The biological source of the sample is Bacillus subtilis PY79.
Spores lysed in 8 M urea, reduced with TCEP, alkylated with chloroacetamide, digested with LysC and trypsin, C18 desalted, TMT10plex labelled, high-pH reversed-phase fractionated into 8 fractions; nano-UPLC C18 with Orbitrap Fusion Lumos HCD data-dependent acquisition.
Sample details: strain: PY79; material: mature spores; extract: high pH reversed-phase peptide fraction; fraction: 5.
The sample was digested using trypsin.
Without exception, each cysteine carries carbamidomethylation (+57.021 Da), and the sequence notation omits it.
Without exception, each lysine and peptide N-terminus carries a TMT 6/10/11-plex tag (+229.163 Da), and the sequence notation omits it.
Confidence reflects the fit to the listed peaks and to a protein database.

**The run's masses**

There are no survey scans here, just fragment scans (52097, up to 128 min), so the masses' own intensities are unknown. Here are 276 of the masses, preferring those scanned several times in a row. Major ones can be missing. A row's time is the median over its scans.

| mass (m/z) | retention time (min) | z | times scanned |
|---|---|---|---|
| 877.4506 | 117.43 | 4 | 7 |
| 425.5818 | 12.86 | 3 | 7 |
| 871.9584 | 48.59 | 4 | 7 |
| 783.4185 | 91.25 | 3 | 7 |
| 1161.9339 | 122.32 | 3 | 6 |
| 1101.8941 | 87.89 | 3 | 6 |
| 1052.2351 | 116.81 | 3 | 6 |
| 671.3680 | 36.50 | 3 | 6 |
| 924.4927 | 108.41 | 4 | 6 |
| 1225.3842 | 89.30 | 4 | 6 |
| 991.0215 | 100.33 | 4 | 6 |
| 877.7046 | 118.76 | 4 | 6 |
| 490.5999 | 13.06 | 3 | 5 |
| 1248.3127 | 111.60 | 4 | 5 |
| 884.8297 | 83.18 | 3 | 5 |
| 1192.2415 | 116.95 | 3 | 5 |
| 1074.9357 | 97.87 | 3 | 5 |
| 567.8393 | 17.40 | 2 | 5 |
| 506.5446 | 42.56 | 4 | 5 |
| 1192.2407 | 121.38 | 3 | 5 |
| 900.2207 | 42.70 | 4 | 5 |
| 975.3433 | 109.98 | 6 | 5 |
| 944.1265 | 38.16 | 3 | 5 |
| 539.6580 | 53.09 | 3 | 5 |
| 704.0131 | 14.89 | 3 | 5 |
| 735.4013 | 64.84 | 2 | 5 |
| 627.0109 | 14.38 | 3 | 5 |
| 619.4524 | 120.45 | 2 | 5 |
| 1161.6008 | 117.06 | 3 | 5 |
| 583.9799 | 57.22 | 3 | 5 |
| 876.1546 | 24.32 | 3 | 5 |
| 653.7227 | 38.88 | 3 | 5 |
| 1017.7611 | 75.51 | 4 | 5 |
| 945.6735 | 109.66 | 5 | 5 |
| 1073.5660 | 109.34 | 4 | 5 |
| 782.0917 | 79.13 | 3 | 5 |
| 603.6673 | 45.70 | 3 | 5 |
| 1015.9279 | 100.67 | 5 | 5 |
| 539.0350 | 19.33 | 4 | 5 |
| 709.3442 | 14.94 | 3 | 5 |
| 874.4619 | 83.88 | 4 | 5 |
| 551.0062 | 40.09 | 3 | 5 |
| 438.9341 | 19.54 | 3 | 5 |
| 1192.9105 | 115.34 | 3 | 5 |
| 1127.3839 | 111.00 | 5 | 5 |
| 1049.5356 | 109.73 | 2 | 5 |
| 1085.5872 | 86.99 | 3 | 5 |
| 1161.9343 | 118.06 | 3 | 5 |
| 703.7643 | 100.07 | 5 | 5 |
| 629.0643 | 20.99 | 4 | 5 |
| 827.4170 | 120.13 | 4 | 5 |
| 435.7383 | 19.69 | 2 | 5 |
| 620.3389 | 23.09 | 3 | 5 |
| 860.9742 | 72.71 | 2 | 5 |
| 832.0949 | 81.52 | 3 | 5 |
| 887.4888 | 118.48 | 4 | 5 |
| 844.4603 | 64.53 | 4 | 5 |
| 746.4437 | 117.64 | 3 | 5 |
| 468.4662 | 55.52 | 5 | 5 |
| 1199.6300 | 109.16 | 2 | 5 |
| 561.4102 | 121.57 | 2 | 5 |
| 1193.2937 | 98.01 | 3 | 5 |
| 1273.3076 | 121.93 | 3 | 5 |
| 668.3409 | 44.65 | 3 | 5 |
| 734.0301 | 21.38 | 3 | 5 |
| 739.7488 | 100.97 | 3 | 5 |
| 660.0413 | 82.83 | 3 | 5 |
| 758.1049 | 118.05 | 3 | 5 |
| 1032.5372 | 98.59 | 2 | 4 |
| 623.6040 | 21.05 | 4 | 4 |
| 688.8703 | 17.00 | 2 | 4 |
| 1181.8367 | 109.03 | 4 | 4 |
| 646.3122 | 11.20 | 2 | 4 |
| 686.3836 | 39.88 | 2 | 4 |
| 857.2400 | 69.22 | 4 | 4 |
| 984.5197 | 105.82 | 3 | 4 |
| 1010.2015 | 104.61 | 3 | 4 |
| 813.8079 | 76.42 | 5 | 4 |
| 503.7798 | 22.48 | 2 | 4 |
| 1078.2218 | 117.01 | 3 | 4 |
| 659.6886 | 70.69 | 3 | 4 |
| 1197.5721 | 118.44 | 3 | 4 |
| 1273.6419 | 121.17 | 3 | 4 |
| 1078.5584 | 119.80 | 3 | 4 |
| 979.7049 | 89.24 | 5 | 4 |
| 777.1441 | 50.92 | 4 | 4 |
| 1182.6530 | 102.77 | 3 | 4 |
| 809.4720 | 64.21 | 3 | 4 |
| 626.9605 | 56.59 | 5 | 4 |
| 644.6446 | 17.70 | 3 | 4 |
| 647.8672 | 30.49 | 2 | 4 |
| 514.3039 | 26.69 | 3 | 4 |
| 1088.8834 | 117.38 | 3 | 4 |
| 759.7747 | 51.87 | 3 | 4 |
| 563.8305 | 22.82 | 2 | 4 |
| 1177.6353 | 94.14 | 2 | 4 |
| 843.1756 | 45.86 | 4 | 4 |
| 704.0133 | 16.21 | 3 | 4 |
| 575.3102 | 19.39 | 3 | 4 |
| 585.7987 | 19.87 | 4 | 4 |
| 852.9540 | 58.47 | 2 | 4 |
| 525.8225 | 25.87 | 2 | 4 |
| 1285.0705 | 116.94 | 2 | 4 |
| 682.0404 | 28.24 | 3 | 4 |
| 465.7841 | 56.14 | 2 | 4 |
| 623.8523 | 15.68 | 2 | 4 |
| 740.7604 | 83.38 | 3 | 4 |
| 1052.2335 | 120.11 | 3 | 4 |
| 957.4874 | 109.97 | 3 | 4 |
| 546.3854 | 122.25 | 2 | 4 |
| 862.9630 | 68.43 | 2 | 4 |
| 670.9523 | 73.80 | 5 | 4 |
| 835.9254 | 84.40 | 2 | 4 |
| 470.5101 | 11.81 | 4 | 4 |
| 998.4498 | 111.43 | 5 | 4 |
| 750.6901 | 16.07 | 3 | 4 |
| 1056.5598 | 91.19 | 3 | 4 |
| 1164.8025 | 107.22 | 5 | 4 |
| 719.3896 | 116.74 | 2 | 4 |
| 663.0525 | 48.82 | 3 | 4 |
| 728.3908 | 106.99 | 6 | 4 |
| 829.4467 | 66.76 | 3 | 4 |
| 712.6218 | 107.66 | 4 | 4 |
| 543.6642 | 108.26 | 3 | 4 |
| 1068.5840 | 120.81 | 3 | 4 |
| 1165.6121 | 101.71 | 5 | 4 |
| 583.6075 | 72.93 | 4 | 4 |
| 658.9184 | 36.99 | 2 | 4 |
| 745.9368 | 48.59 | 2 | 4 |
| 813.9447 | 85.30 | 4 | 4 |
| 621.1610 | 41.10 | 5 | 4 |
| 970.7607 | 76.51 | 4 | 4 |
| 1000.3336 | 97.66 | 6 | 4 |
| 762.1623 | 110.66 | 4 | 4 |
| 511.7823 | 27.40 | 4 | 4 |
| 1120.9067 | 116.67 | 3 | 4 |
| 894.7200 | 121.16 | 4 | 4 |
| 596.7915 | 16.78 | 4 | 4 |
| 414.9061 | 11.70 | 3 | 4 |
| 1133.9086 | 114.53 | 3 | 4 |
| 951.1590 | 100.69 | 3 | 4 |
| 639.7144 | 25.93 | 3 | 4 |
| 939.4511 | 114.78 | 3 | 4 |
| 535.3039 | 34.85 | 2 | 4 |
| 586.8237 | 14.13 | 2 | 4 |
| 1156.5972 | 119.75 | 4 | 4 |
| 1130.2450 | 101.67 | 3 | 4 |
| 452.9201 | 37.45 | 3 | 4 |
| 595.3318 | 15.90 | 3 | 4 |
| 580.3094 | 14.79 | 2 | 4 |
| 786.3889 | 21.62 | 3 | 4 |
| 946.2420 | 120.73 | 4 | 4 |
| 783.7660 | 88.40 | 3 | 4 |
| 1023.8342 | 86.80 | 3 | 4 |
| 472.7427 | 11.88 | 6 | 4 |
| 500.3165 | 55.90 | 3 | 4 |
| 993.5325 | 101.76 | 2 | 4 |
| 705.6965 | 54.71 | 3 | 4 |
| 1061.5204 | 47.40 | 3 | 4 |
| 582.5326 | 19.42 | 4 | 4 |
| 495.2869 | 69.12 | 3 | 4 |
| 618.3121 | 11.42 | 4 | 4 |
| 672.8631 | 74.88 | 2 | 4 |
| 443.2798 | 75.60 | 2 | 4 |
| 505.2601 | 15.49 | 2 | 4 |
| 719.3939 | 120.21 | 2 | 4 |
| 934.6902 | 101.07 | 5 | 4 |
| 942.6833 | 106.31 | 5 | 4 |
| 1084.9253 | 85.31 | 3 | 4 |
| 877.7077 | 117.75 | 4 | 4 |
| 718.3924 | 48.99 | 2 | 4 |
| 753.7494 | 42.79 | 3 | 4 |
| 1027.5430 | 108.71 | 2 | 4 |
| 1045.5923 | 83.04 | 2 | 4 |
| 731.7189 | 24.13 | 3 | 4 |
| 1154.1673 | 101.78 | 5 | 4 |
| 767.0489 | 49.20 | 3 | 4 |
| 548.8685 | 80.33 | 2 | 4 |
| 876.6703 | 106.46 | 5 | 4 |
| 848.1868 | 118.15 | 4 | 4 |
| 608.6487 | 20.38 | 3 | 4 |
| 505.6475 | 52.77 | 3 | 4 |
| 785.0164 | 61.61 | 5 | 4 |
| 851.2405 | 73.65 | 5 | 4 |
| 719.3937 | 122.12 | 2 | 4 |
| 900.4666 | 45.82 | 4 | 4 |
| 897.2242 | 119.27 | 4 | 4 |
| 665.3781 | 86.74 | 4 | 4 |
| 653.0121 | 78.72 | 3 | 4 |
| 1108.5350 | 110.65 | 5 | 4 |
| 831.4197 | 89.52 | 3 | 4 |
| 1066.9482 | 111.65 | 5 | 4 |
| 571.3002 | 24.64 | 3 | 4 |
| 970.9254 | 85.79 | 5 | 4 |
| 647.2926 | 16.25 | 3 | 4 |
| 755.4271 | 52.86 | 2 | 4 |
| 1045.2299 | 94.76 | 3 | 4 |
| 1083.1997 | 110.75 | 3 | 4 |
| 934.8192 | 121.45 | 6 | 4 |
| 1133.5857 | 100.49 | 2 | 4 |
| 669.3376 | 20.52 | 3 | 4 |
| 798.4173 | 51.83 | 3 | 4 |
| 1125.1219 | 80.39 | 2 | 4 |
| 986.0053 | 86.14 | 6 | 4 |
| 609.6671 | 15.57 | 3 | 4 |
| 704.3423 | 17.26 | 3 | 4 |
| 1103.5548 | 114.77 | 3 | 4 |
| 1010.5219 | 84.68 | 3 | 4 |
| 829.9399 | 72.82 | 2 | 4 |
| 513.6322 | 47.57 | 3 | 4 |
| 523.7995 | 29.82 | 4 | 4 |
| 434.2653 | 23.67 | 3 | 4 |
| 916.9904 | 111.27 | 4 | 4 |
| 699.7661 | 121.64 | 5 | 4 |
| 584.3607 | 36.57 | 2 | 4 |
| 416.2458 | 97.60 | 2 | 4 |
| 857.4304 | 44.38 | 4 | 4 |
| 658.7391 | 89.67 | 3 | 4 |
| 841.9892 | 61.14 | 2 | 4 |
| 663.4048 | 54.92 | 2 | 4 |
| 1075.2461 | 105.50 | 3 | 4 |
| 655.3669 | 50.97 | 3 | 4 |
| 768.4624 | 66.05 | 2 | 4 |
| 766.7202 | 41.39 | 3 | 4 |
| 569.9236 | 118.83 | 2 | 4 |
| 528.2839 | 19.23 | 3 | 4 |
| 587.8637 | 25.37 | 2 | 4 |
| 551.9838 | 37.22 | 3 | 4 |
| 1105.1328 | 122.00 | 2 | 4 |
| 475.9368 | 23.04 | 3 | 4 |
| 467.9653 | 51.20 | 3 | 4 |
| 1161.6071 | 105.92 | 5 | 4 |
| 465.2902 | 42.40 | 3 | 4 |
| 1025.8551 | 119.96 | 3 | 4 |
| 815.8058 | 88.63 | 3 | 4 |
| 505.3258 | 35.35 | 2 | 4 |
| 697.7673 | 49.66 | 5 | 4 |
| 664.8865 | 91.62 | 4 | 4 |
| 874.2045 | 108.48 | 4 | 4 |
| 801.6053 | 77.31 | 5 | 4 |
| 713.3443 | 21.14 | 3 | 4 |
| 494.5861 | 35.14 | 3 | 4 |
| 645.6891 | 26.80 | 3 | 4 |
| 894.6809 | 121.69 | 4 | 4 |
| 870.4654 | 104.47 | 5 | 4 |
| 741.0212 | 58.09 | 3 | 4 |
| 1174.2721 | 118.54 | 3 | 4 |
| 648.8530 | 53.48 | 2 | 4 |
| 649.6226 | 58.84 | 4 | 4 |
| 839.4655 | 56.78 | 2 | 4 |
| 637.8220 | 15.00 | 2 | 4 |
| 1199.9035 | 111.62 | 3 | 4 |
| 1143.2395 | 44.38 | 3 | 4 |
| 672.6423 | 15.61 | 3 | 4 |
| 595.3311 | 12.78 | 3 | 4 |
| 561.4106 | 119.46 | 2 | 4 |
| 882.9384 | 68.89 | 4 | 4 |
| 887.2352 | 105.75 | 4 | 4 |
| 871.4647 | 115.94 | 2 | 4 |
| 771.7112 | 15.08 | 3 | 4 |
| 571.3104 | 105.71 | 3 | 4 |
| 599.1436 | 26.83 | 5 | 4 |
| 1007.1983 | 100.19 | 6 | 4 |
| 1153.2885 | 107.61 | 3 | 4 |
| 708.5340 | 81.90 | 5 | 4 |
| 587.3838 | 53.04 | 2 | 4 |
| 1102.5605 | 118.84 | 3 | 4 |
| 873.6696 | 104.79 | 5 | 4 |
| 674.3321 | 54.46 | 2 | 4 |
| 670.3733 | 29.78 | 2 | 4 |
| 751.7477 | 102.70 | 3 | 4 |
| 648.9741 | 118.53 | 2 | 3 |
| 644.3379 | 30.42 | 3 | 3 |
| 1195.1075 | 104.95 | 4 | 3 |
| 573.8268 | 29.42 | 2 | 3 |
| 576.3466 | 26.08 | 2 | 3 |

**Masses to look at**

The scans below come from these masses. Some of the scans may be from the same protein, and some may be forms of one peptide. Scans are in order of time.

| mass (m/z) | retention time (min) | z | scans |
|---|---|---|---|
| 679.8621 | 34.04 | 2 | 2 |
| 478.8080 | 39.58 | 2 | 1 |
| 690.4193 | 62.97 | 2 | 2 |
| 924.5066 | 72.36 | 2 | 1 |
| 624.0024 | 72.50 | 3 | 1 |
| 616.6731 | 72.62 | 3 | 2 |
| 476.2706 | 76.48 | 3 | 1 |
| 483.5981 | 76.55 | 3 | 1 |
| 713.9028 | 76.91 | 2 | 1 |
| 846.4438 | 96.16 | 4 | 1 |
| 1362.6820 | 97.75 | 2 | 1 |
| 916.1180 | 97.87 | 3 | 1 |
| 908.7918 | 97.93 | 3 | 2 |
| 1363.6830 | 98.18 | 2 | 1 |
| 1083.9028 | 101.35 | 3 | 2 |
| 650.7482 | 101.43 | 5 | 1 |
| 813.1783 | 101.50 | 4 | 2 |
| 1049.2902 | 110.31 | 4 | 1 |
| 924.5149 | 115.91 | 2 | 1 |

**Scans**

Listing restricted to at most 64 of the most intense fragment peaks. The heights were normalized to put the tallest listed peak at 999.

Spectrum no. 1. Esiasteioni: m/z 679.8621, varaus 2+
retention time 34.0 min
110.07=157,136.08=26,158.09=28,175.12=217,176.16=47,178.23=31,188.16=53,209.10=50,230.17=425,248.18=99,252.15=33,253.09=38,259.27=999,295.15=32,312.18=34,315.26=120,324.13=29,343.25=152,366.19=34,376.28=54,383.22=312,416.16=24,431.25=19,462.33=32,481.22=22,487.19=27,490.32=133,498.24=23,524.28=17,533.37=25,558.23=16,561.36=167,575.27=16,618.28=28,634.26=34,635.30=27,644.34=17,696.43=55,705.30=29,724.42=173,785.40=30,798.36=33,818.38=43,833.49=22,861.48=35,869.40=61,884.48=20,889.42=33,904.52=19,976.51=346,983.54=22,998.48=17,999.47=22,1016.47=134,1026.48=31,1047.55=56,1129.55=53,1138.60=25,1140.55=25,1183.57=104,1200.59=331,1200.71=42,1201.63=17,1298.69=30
Explained peaks:
175.12	y1
312.18	y2
383.22	y3
498.24	y4
635.30	y5
798.36	y6
869.40	y7
1016.47	y8
343.25	b1
490.32	b2
561.36	b3
724.42	b4
861.48	b5
431.25	b5²⁺
976.51	b6
1047.55	b7
524.28	b7²⁺
158.09	y1-NH3
295.15	y2-NH3
366.19	y3-NH3
481.22	y4-NH3
618.28	y5-NH3
315.26	a1
462.33	a2
533.37	a3
696.43	a4
833.49	a5
209.10	int AH
253.09	int HD
324.13	int HDA
416.16	int YHD
487.19	int AYHD
110.07	Imm-H
136.08	Imm-Y
230.17	whole tag
Best match: LFAYHDAHR - confident, 99%

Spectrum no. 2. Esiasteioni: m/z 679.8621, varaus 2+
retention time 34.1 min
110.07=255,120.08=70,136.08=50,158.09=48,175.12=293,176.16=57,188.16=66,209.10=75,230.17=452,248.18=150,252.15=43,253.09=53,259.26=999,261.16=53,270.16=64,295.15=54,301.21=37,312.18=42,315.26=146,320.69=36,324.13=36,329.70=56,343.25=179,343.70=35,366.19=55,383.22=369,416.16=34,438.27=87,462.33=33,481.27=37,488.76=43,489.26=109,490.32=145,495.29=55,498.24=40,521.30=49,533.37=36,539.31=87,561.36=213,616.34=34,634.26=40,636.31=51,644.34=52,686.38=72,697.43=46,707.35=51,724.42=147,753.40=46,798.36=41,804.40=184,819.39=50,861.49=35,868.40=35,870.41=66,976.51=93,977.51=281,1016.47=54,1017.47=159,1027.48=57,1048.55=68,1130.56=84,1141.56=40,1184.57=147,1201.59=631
Same precursor as scan 1 and at about the same time. The peaks in common include that scan's b5, b6, y1, y2, y3, y4, y6 and y8.
Explained peaks:
175.12	y1
312.18	y2
383.22	y3
498.24	y4
798.36	y6
1016.47	y8
343.25	b1
490.32	b2
561.36	b3
724.42	b4
861.49	b5
976.51	b6
488.76	b6²⁺
158.09	y1-NH3
295.15	y2-NH3
366.19	y3-NH3
315.26	a1
462.33	a2
533.37	a3
324.13	int HDA
416.16	int YHD
110.07	Imm-H
120.08	Imm-F
136.08	Imm-Y
230.17	whole tag
Best match: LFAYHDAHR - confident, 99%

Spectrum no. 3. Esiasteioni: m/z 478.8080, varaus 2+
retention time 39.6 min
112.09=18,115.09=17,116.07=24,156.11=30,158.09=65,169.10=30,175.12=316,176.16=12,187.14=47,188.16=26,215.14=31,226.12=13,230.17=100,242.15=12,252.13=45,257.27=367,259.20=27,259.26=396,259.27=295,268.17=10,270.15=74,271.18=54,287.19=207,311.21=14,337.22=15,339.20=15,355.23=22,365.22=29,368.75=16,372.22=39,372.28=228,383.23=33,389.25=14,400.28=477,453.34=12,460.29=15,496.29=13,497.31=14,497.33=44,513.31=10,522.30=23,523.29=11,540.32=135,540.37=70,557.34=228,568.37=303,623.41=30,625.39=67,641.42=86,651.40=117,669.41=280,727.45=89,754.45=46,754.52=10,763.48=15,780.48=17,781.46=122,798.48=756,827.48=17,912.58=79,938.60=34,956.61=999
Explained peaks:
175.12	y1
389.25	y3
460.29	y4
557.34	y5
287.19	b1
400.28	b2
497.33	b3
568.37	b4
669.41	b5
158.09	y1-NH3
271.18	y2-NH3
372.22	y3-NH3
540.32	y5-NH3
651.40	b5-H2O
259.20	a1
372.28	a2
540.37	a4
641.42	a5
956.61	precursor
252.13	int PAT-H2O
270.15	int PAT
383.23	int IPAT
112.09	Imm-R-NH3
230.17	whole tag
Best match: GIPATLR - confident, 99%

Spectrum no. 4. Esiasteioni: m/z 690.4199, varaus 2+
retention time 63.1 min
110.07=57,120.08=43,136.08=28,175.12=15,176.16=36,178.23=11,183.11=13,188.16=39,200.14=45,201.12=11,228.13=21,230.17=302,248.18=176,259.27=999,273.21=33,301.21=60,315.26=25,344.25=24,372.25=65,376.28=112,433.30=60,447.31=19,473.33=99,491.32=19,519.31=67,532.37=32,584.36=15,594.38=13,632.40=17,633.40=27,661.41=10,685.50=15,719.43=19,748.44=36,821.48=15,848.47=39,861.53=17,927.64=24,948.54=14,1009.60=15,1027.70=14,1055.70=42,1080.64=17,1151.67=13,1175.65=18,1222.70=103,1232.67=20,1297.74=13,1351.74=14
Explained peaks:
376.28	y1
433.30	y2
532.37	y3
661.41	y4
748.44	y5
861.53	y6
301.21	b1
372.25	b2
519.31	b3
632.40	b4
719.43	b5
848.47	b6
273.21	a1
344.25	a2
491.32	a3
120.08	Imm-F
230.17	whole tag
Best match: AAFLSEVGK - confident, 99%

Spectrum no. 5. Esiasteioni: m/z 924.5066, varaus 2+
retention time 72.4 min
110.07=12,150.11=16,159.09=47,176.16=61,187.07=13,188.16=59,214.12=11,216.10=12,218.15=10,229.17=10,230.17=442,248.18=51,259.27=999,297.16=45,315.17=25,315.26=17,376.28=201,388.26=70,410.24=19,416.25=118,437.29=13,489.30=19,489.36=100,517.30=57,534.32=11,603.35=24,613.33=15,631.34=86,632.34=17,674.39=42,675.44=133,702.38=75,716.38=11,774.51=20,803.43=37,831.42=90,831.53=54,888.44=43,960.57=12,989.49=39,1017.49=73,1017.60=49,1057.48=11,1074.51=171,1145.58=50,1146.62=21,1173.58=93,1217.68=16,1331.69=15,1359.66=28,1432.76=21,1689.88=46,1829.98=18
Explained peaks:
376.28	y1
489.36	y2
675.44	y3
774.51	y4
831.53	y5
960.57	y6
1017.60	y7
1217.68	y9
1432.76	y11
416.25	b1
517.30	b2
631.34	b3
702.38	b4
831.42	b5
888.44	b6
1017.49	b7
1074.51	b8
1173.58	b9
1359.66	b10
613.33	b3-H2O
1057.48	b8-NH3
388.26	a1
489.30	a2
603.35	a3
674.39	a4
803.43	a5
989.49	a7
1145.58	a9
187.07	int EG
216.10	int TN
159.09	Imm-W
230.17	whole tag
Best match: WTNAEGEGVWIK - confident, 99%

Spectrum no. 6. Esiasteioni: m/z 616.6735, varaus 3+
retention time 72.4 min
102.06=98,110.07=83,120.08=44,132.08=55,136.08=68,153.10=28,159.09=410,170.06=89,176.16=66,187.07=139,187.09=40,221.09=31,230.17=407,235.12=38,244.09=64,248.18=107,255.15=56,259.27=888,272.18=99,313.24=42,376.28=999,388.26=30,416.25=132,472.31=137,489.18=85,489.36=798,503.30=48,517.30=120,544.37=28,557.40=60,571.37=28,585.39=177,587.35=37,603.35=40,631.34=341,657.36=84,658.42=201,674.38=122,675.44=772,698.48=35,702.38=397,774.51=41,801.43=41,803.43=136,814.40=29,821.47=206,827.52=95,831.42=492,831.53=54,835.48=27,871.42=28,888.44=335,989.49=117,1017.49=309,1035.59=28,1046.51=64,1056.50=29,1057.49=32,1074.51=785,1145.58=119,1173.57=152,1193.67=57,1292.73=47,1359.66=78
The same neutral mass as scan 5, in a different charge state and at about the same time. The peaks in common include that scan's b8, b9, b10, y1, y2, y3, y4 and y5.
Explained peaks:
376.28	y1
489.36	y2
675.44	y3
774.51	y4
831.53	y5
416.25	b1
517.30	b2
631.34	b3
702.38	b4
831.42	b5
888.44	b6
1017.49	b7
1074.51	b8
1173.57	b9
1359.66	b10
658.42	y3-NH3
657.36	y10-H2O²⁺
814.40	b5-NH3
871.42	b6-NH3
1056.50	b8-H2O
1057.49	b8-NH3
388.26	a1
603.35	a3
674.38	a4
803.43	a5
989.49	a7
1046.51	a8
1145.58	a9
187.07	int EG
244.09	int GEG
102.06	Imm-E
159.09	Imm-W
230.17	whole tag
Best match: WTNAEGEGVWIK - confident, 99%

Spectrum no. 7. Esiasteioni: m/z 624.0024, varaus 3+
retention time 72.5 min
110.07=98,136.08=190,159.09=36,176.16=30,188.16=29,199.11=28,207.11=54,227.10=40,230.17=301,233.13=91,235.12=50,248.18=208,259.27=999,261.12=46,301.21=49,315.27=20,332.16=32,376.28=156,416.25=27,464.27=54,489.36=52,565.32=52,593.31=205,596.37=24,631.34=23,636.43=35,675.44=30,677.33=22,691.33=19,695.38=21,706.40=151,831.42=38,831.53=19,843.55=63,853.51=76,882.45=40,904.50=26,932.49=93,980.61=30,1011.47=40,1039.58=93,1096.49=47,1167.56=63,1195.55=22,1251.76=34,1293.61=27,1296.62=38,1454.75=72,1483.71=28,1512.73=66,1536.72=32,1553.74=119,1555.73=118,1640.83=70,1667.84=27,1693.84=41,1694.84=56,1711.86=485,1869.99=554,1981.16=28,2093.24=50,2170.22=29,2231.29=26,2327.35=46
Explained peaks:
376.28	y1
489.36	y2
675.44	y3
831.53	y5
1039.58	y7
1454.75	y11
416.25	b1
631.34	b3
831.42	b5
1096.49	b8
1869.99	precursor
159.09	Imm-W
230.17	whole tag
Best match: WTNAEGEGVWIK, carrying a sodium ion in place of a proton (+21.982 Da) at an undetermined site - tentative, 40% or another sequence or form - tentative, 60%

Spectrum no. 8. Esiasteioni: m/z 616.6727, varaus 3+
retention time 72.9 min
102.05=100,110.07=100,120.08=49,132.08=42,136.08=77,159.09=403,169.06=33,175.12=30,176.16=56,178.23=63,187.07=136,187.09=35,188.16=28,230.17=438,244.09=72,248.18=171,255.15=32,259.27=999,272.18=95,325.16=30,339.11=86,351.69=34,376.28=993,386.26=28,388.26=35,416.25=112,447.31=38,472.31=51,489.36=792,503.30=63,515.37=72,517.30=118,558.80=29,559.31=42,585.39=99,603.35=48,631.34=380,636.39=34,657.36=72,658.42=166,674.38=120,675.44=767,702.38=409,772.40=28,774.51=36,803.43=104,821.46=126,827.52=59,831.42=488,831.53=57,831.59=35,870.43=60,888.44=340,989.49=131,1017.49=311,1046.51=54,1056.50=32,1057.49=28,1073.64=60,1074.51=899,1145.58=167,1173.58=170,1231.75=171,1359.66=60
The same neutral mass as scan 5, in a different charge state. Shared peaks include scan 5's b8, b9, b10, y1, y2, y3, y4 and y5.
Explained peaks:
376.28	y1
489.36	y2
675.44	y3
774.51	y4
831.53	y5
416.25	b1
517.30	b2
631.34	b3
702.38	b4
831.42	b5
888.44	b6
1017.49	b7
1074.51	b8
1173.58	b9
1359.66	b10
658.42	y3-NH3
657.36	y10-H2O²⁺
870.43	b6-H2O
1056.50	b8-H2O
1057.49	b8-NH3
388.26	a1
603.35	a3
674.38	a4
803.43	a5
989.49	a7
1046.51	a8
1145.58	a9
169.06	int EG-H2O
187.07	int EG
244.09	int GEG
102.05	Imm-E
159.09	Imm-W
230.17	whole tag
Best match: WTNAEGEGVWIK - confident, 99%

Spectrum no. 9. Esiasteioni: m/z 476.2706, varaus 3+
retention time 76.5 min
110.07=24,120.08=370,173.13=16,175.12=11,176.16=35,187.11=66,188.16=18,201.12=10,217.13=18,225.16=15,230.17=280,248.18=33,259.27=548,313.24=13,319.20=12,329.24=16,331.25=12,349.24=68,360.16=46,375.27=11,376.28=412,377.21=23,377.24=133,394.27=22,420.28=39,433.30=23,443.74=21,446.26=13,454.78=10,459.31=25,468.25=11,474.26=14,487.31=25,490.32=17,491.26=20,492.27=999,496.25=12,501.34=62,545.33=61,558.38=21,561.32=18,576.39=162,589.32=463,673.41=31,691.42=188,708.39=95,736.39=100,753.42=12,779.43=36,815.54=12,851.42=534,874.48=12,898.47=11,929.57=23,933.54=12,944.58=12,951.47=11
Explained peaks:
376.28	y1
576.39	y3
691.42	y4
377.24	b1
492.27	b2
589.32	b3
736.39	b4
851.42	b5
459.31	y2-H2O
558.38	y3-H2O
673.41	y4-H2O
474.26	b2-H2O
349.24	a1
561.32	a3
708.39	a4
173.13	int VT-CO
201.12	int VT
360.16	int DPF
120.08	Imm-F
230.17	whole tag
Best match: FDPFDVTK - confident, 99%

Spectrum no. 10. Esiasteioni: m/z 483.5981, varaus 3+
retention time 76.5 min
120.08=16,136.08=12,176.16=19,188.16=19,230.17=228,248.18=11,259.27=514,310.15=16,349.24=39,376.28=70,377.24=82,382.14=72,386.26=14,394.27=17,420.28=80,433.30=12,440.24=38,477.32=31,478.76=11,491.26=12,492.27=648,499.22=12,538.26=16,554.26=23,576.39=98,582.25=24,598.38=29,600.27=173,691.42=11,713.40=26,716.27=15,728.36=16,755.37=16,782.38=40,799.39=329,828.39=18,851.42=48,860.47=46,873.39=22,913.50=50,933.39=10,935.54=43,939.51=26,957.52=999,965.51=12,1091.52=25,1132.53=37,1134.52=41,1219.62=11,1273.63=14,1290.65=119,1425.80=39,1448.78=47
Compared with scan 9, this peptide measures about 21.98 Da heavier. The peaks in common include that scan's b1, b2, y1 and y3. Shifted by that mass: that scan's b5 to 873.39, y4 to 713.40.
Explained peaks:
376.28	y1
477.32	y2
576.39	y3
713.40	y4
860.47	y5
957.52	y6
377.24	b1
492.27	b2
873.39	b5
939.51	y6-H2O
349.24	a1
1448.78	precursor
382.14	int PFD(na)
582.25	int PFD(na)VT
120.08	Imm-F
230.17	whole tag
Best match: FDPFDVTK with a sodium ion in place of a proton (+21.982 Da); the site is not settled - fairly confident, 90%

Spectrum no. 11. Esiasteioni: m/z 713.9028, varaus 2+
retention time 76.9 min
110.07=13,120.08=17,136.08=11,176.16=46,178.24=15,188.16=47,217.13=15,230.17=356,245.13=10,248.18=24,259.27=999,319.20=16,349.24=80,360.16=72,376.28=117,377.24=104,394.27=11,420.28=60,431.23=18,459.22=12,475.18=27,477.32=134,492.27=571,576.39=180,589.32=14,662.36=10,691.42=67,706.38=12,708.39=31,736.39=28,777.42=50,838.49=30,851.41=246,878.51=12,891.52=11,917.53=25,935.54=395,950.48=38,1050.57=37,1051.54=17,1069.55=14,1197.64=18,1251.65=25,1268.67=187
The same neutral mass as scan 9, in a different charge state and at about the same time. The peaks in common include that scan's b1, b2, b3, b4, b5, y1, y3 and y4.
Explained peaks:
376.28	y1
477.32	y2
576.39	y3
691.42	y4
838.49	y5
935.54	y6
1050.57	y7
377.24	b1
492.27	b2
589.32	b3
736.39	b4
851.41	b5
950.48	b6
1051.54	b7
917.53	y6-H2O
349.24	a1
708.39	a4
217.13	int PF-CO
245.13	int PF
360.16	int DPF
459.22	int PFDV
475.18	int DPFD
120.08	Imm-F
230.17	whole tag
Best match: FDPFDVTK - confident, 99%

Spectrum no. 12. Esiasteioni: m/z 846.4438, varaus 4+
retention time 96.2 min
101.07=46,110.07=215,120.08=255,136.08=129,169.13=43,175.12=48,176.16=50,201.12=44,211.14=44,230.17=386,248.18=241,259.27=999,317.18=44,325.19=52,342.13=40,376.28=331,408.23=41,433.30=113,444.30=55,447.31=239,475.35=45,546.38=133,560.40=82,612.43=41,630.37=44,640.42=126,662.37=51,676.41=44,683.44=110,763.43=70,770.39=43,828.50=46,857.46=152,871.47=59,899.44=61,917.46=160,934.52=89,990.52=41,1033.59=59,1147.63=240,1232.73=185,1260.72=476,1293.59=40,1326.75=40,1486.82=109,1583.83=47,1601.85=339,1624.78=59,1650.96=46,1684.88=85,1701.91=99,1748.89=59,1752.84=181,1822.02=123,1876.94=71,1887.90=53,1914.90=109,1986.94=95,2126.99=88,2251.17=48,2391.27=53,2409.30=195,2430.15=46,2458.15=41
Explained peaks:
376.28	y1
560.40	y3
1650.96	y12
1822.02	y14
770.39	b4
899.44	b5
1147.63	y18-H2O²⁺
2126.99	b17-NH3
120.08	Imm-F
136.08	Imm-Y
230.17	whole tag
Best match: FYTEEGNYDIVGNN(deam)TPVFFIRDAIK isolated at M+1 - doubtful, 25% or FYTEEGNYDIVGN(deam)NTPVFFIRDAIK isolated at M+1 - doubtful, 20% or FYTEEGNYDIVGNNTPVFFIRDAIK isolated at M+2 - doubtful, 15% or FYTEEGN(deam)YDIVGNNTPVFFIRDAIK isolated at M+1 - doubtful, 10% or another sequence or form - doubtful, 30%

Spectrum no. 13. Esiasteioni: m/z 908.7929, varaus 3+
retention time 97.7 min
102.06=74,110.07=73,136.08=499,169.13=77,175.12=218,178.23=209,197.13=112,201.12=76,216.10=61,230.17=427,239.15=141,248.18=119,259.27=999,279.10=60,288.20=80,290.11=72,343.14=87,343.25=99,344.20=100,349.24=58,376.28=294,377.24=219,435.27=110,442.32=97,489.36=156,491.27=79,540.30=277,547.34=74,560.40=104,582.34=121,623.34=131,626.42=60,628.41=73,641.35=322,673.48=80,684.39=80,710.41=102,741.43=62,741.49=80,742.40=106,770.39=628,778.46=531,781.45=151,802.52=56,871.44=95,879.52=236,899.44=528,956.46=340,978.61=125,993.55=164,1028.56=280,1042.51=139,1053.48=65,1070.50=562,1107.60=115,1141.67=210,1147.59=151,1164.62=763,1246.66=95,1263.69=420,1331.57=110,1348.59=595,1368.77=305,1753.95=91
Explained peaks:
175.12	y1
288.20	y2
435.27	y3
582.34	y4
778.46	y6
993.55	y8
1107.60	y9
1164.62	y10
1263.69	y11
1042.51	y18²⁺
377.24	b1
540.30	b2
641.35	b3
770.39	b4
899.44	b5
956.46	b6
1070.50	b7
1348.59	b9
1147.59	y10-NH3
1246.66	y11-NH3
623.34	b3-H2O
1053.48	b7-NH3
1331.57	b9-NH3
349.24	a1
742.40	a4
871.44	a5
169.13	int PV-CO
197.13	int PV
216.10	int NT
279.10	int YD
344.20	int PVF
491.27	int PVFF
102.06	Imm-E
136.08	Imm-Y
230.17	whole tag
Best match: FYTEEGNYDIVGNNTPVFFIR - confident, 99%

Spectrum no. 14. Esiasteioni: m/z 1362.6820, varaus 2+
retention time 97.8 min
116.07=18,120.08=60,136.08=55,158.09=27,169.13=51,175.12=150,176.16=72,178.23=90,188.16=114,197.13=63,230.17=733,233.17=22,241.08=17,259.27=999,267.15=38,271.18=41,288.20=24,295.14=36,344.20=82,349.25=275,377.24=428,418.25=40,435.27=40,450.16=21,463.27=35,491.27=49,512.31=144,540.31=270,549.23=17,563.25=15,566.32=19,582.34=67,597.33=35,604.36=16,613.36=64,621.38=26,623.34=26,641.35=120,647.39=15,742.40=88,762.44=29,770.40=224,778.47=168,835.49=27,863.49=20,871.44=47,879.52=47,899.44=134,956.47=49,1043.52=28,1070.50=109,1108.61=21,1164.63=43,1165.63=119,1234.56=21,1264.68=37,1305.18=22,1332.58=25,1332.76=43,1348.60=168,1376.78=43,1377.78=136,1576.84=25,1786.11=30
The same neutral mass as scan 13, at another charge and at about the same time. The peaks in common include that scan's b7, b9, y1, y2, y3, y4, y6 and y10.
Explained peaks:
175.12	y1
288.20	y2
435.27	y3
582.34	y4
778.47	y6
879.52	y7
1164.63	y10
1376.78	y12
377.24	b1
540.31	b2
641.35	b3
770.40	b4
899.44	b5
956.47	b6
1070.50	b7
1348.60	b9
158.09	y1-NH3
271.18	y2-NH3
418.25	y3-NH3
623.34	b3-H2O
349.25	a1
512.31	a2
613.36	a3
742.40	a4
871.44	a5
169.13	int PV-CO
197.13	int PV
267.15	int FF-CO
295.14	int FF
344.20	int PVF
450.16	int GNYD
491.27	int PVFF
604.36	int PVFFI
120.08	Imm-F
136.08	Imm-Y
230.17	whole tag
Best match: FYTEEGNYDIVGNNTPVFFIR - confident, 99%

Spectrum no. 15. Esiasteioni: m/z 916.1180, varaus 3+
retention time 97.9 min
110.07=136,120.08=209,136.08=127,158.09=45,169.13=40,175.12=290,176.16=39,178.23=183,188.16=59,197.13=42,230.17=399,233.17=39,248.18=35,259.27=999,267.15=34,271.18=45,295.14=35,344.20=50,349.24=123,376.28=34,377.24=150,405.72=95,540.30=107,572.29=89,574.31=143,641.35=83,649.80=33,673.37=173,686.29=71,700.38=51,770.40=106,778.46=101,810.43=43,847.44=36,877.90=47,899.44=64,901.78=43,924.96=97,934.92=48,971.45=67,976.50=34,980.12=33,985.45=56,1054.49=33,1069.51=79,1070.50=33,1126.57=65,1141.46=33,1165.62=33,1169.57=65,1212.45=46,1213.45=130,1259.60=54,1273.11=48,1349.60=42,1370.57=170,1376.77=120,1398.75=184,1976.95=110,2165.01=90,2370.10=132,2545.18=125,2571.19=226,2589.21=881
Compared with scan 13, this peptide measures about 21.98 Da heavier. The peaks in common include that scan's b1, b2, b3, b4, b5, b7, y1 and y6. Shifted by that mass: that scan's b9 to 1370.57.
Explained peaks:
175.12	y1
778.46	y6
1376.77	y12
1976.95	y17
2370.10	y20
377.24	b1
540.30	b2
641.35	b3
770.40	b4
899.44	b5
1070.50	b7
1370.57	b9
2165.01	b17
158.09	y1-NH3
271.18	y2-NH3
574.31	y10-NH3²⁺
349.24	a1
344.20	int PVF
120.08	Imm-F
136.08	Imm-Y
230.17	whole tag
Best match: FYTEEGNYDIVGNNTPVFFIR + a sodium ion in place of a proton (+21.982 Da) (site open) - fairly confident, 90%

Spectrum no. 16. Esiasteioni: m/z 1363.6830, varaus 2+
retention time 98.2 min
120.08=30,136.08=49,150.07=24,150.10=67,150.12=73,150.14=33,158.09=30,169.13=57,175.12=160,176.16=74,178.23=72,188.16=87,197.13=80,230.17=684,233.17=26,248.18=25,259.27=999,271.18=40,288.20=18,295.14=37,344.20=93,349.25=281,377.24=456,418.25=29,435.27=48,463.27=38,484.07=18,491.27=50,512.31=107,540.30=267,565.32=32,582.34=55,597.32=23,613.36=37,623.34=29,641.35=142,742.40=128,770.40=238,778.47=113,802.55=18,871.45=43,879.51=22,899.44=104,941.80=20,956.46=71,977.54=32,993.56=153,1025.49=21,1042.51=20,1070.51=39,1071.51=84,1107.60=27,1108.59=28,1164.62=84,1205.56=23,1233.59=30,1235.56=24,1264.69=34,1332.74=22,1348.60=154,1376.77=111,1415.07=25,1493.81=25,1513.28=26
Explained peaks:
175.12	y1
288.20	y2
435.27	y3
582.34	y4
778.47	y6
879.51	y7
993.56	y8
1107.60	y9
1164.62	y10
1376.77	y12
1042.51	y18²⁺
377.24	b1
540.30	b2
641.35	b3
770.40	b4
899.44	b5
956.46	b6
1070.51	b7
1348.60	b9
158.09	y1-NH3
271.18	y2-NH3
418.25	y3-NH3
565.32	y4-NH3
623.34	b3-H2O
349.25	a1
512.31	a2
613.36	a3
742.40	a4
871.45	a5
169.13	int PV-CO
197.13	int PV
295.14	int FF
344.20	int PVF
491.27	int PVFF
120.08	Imm-F
136.08	Imm-Y
230.17	whole tag
1071.51	b7 isotope
Best match: FYTEEGNYDIVGNNTPVFFIR isolated at M+2 - confident, 99%

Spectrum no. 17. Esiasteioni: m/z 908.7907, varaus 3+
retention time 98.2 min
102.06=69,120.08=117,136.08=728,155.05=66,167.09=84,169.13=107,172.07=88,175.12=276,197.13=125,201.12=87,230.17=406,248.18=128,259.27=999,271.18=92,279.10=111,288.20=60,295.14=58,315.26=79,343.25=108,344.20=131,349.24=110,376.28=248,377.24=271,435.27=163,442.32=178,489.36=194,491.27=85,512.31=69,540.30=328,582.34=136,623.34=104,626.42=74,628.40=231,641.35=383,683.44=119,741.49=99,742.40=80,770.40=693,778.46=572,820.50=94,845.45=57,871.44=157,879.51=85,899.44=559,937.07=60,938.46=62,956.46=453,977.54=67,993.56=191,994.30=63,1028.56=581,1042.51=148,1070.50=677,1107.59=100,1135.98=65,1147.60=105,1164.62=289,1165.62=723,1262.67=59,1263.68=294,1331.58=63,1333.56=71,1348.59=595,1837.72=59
Same neutral mass as scan 14, in a different charge state and at about the same time. Shared peaks include that scan's b9, y1, y2, y3, y4, y6, y7 and y10.
Explained peaks:
175.12	y1
288.20	y2
435.27	y3
582.34	y4
778.46	y6
879.51	y7
993.56	y8
1107.59	y9
1164.62	y10
1263.68	y11
1042.51	y18²⁺
377.24	b1
540.30	b2
641.35	b3
770.40	b4
899.44	b5
956.46	b6
1070.50	b7
1348.59	b9
271.18	y2-NH3
1147.60	y10-NH3
623.34	b3-H2O
1331.58	b9-NH3
349.24	a1
512.31	a2
742.40	a4
871.44	a5
169.13	int PV-CO
172.07	int GN
197.13	int PV
279.10	int YD
295.14	int FF
344.20	int PVF
491.27	int PVFF
102.06	Imm-E
120.08	Imm-F
136.08	Imm-Y
230.17	whole tag
Best match: FYTEEGNYDIVGNNTPVFFIR - confident, 99%

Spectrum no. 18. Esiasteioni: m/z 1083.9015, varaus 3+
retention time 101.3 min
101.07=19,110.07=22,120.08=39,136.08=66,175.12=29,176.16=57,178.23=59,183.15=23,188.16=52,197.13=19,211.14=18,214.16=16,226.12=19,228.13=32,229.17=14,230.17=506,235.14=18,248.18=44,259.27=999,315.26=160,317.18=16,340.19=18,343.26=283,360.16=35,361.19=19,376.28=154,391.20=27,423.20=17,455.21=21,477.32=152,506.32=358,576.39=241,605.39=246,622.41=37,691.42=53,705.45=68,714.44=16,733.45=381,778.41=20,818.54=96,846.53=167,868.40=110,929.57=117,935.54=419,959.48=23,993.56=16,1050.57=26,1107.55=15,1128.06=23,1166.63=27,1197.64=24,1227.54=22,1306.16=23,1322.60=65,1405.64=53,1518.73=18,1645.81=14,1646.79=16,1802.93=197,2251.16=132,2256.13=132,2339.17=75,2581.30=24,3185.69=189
Compared with scan 11, this peptide measures about 1822.89 Da heavier. Recurring here: scan 11's y1, y2, y3, y4, y6 and y7.
Explained peaks:
376.28	y1
477.32	y2
576.39	y3
691.42	y4
935.54	y6
1050.57	y7
1197.64	y8
1802.93	y13
959.48	y14²⁺
343.26	b1
506.32	b2
605.39	b3
733.45	b4
846.53	b5
929.57	b6-CH4SO
2251.16	b17-CH4SO
315.26	a1
705.45	a4
818.54	a5
183.15	int PL-CO
211.14	int PL
228.13	int VQ
340.19	int PLE
360.16	int FDP
391.20	int YVQ
455.21	int PLED
101.07	Imm-Q
120.08	Imm-F
136.08	Imm-Y
230.17	whole tag
Best match: LYVQIM(ox)PLEDANTYRFDPFDVTK - confident, 99%

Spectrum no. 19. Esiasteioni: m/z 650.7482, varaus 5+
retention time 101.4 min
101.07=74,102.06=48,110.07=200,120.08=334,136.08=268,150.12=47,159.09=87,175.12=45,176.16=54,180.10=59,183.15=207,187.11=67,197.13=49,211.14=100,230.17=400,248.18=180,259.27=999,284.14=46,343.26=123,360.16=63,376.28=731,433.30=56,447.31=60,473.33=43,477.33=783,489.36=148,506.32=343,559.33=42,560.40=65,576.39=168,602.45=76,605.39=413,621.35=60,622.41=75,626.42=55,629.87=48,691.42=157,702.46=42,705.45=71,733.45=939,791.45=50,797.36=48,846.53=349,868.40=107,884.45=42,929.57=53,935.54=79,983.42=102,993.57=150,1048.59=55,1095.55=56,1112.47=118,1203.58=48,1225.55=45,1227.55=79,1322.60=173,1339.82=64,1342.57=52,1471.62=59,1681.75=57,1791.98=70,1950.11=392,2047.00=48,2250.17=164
Same neutral mass as scan 18, at another charge and at about the same time. Recurring here: scan 18's b3, b4, b5, y1, y2, y3, y4 and y6.
Explained peaks:
376.28	y1
477.33	y2
576.39	y3
691.42	y4
935.54	y6
2047.00	y15
343.26	b1
506.32	b2
605.39	b3
733.45	b4
846.53	b5
993.57	b6
929.57	b6-CH4SO
705.45	a4
183.15	int PL-CO
211.14	int PL
360.16	int FDP
101.07	Imm-Q
102.06	Imm-E
120.08	Imm-F
136.08	Imm-Y
230.17	whole tag
Best match: LYVQIM(ox)PLEDANTYRFDPFDVTK - fairly confident, 90%

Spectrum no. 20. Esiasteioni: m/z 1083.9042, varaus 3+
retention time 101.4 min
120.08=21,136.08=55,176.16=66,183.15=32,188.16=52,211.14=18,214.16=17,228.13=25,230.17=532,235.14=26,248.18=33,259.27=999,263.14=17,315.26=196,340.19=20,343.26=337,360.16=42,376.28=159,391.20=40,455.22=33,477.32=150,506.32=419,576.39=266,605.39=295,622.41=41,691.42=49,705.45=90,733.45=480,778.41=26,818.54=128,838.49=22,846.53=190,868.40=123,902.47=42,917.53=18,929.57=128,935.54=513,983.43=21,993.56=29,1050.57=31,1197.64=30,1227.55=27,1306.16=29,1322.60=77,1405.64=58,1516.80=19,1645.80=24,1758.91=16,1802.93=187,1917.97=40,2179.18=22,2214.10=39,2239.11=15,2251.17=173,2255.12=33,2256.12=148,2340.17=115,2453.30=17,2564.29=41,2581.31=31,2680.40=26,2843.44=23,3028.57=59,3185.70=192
Same precursor as scan 18 and at about the same time. Shared peaks include scan 18's y1, y2, y3, y4, y6, y7, y8 and y13.
Explained peaks:
376.28	y1
477.32	y2
576.39	y3
691.42	y4
838.49	y5
935.54	y6
1050.57	y7
1197.64	y8
1516.80	y10
1802.93	y13
1917.97	y14
343.26	b1
506.32	b2
605.39	b3
733.45	b4
846.53	b5
993.56	b6
917.53	y6-H2O
2340.17	y18-CH4SO
2581.31	y20-CH4SO
2680.40	y21-CH4SO
2843.44	y22-CH4SO
929.57	b6-CH4SO
2251.17	b17-CH4SO
315.26	a1
705.45	a4
818.54	a5
183.15	int PL-CO
211.14	int PL
228.13	int VQ
235.14	int YV-CO
263.14	int YV
340.19	int PLE
360.16	int FDP
391.20	int YVQ
455.22	int PLED
120.08	Imm-F
136.08	Imm-Y
230.17	whole tag
Best match: LYVQIM(ox)PLEDANTYRFDPFDVTK - confident, 99%

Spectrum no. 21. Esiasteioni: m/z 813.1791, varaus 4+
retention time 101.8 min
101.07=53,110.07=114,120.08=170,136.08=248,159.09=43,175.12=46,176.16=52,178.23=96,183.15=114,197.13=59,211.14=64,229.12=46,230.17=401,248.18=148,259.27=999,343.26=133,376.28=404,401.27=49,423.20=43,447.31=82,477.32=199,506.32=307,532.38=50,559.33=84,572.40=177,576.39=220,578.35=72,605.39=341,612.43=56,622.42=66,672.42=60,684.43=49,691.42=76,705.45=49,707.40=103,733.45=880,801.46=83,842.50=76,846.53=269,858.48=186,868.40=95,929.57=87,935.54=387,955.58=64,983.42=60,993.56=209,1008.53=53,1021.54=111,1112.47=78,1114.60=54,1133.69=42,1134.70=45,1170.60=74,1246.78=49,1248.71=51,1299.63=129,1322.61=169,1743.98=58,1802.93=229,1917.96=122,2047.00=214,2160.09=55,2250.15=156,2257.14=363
The same neutral mass as scan 20, in a different charge state and at about the same time. Shared peaks include scan 20's b6, y1, y2, y3, y4, y6, y13 and y14.
Explained peaks:
376.28	y1
477.32	y2
576.39	y3
691.42	y4
935.54	y6
1802.93	y13
1917.96	y14
2047.00	y15
2160.09	y16
2257.14	y17
343.26	b1
506.32	b2
605.39	b3
733.45	b4
846.53	b5
993.56	b6
929.57	b6-CH4SO
705.45	a4
183.15	int PL-CO
211.14	int PL
101.07	Imm-Q
120.08	Imm-F
136.08	Imm-Y
230.17	whole tag
Best match: LYVQIM(ox)PLEDANTYRFDPFDVTK - confident, 99%
Probable second peptide in the scan: VIGISDANGGLYNPDGLDIPYLLDKR, charge 4, m/z 812.45; its peaks: y1 175.12, y2 532.38, b4 612.43, y7 1133.69, y8 1246.78, y13 1743.98

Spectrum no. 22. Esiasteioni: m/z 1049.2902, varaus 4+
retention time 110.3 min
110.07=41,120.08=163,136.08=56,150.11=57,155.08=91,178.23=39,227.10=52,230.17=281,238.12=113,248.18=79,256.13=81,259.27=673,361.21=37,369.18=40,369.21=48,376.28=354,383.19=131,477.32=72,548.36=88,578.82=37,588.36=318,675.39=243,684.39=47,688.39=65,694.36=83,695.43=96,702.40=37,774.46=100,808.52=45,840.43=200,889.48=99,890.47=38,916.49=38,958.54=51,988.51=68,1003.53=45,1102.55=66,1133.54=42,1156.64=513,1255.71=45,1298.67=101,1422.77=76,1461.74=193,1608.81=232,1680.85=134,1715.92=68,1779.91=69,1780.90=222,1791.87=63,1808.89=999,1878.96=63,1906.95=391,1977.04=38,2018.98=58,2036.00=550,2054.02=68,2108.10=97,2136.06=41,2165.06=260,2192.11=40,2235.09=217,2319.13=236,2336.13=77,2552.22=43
Explained peaks:
376.28	y1
588.36	y3
675.39	y4
774.46	y5
889.48	y6
1156.64	y9
578.82	y9²⁺
1255.71	y10
361.21	b1
688.39	b4
958.54	b6
1298.67	b9
1461.74	b10
1608.81	b11
840.43	b12²⁺
1808.89	b13
2165.06	b16
1791.87	b13-NH3
2018.98	b15-H2O
2319.13	b18-H2O
1780.90	a13
155.08	int PG
227.10	int PE
238.12	int PGT-H2O
256.13	int PGT
369.21	int PGTL
383.19	int PGID
120.08	Imm-F
136.08	Imm-Y
230.17	whole tag
Best match: MVLDRNPENYFAEVEQATFSPGTLVPGIDVSPDK - fairly confident, 90%

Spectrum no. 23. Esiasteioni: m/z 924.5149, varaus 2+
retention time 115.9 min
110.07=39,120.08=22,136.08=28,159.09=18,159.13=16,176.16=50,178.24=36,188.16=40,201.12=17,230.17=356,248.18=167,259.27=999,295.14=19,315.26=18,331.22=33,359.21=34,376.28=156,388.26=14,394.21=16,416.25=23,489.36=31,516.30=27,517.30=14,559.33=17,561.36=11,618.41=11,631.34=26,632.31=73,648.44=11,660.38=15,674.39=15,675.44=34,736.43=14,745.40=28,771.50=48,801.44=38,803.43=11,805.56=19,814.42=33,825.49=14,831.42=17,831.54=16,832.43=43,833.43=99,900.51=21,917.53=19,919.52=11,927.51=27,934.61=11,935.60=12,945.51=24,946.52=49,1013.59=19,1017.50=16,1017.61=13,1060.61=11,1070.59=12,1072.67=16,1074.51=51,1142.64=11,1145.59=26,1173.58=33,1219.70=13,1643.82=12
The same neutral mass as scan 6, at another charge, but 44 min later. The peaks in common include that scan's b5, b7, b8, b9, y1, y2, y3 and y5.
Explained peaks:
376.28	y1
489.36	y2
675.44	y3
831.54	y5
1017.61	y7
416.25	b1
517.30	b2
631.34	b3
831.42	b5
1017.50	b7
1074.51	b8
1173.58	b9
388.26	a1
803.43	a5
1145.59	a9
159.09	Imm-W
230.17	whole tag
Best match: WTNAEGEGVWIK - fairly confident, 90%
Probable second peptide in the scan: TANIGDVIVCTVK, charge 2, m/z 924.54; its peaks: b3 516.30, y4 736.43, b6 801.44, b7 900.51, b8 1013.59, y9 1219.70

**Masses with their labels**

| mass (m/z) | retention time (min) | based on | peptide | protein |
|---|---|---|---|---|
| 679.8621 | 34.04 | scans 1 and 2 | LFAYHDAHR | katA |
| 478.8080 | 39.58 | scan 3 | GIPATLR | katA |
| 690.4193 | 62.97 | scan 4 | AAFLSEVGK | katA |
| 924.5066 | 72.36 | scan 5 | WTNAEGEGVWIK | katA |
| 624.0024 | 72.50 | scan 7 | WTNAEGEGVWIK plus a sodium ion in place of a proton (+21.982 Da), site not determined (only a guess) | katA, if the peptide is right |
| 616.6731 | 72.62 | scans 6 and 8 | WTNAEGEGVWIK | katA |
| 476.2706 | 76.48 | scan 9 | FDPFDVTK | katA |
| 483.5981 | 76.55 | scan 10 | FDPFDVTK and a sodium ion in place of a proton (+21.982 Da), position not fixed by the fragments | katA |
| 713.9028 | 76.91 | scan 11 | FDPFDVTK | katA |
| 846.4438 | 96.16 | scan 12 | FYTEEGNYDIVGNN(deam)TPVFFIRDAIK isolated at M+1 (only a guess) | katA, if the peptide is right |
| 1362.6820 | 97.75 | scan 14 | FYTEEGNYDIVGNNTPVFFIR | katA |
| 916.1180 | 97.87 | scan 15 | FYTEEGNYDIVGNNTPVFFIR with a sodium ion in place of a proton (+21.982 Da) (unlocalised) | katA |
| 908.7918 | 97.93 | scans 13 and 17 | FYTEEGNYDIVGNNTPVFFIR | katA |
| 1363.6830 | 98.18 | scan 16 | FYTEEGNYDIVGNNTPVFFIR isolated at M+2 | katA |
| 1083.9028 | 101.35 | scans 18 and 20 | LYVQIM(ox)PLEDANTYRFDPFDVTK | katA |
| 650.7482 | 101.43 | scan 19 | LYVQIM(ox)PLEDANTYRFDPFDVTK | katA |
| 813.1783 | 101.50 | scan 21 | LYVQIM(ox)PLEDANTYRFDPFDVTK | katA |
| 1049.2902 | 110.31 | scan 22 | MVLDRNPENYFAEVEQATFSPGTLVPGIDVSPDK | katA |
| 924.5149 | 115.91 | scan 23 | WTNAEGEGVWIK | katA |

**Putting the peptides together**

- Scans 1, 2, 3, 4, 5, 6, 8, 9, 10, 11, 13, 14, 15, 16, 17, 18, 19, 20, 21, 22 and 23: 8 peptides of Vegetative catalase (katA, P26901). These scans cover residues 76-84, 115-135, 183-189, 201-212, 258-280, 295-328 and 334-342 of its 483 residues. Scans 7 and 12 may belong here too.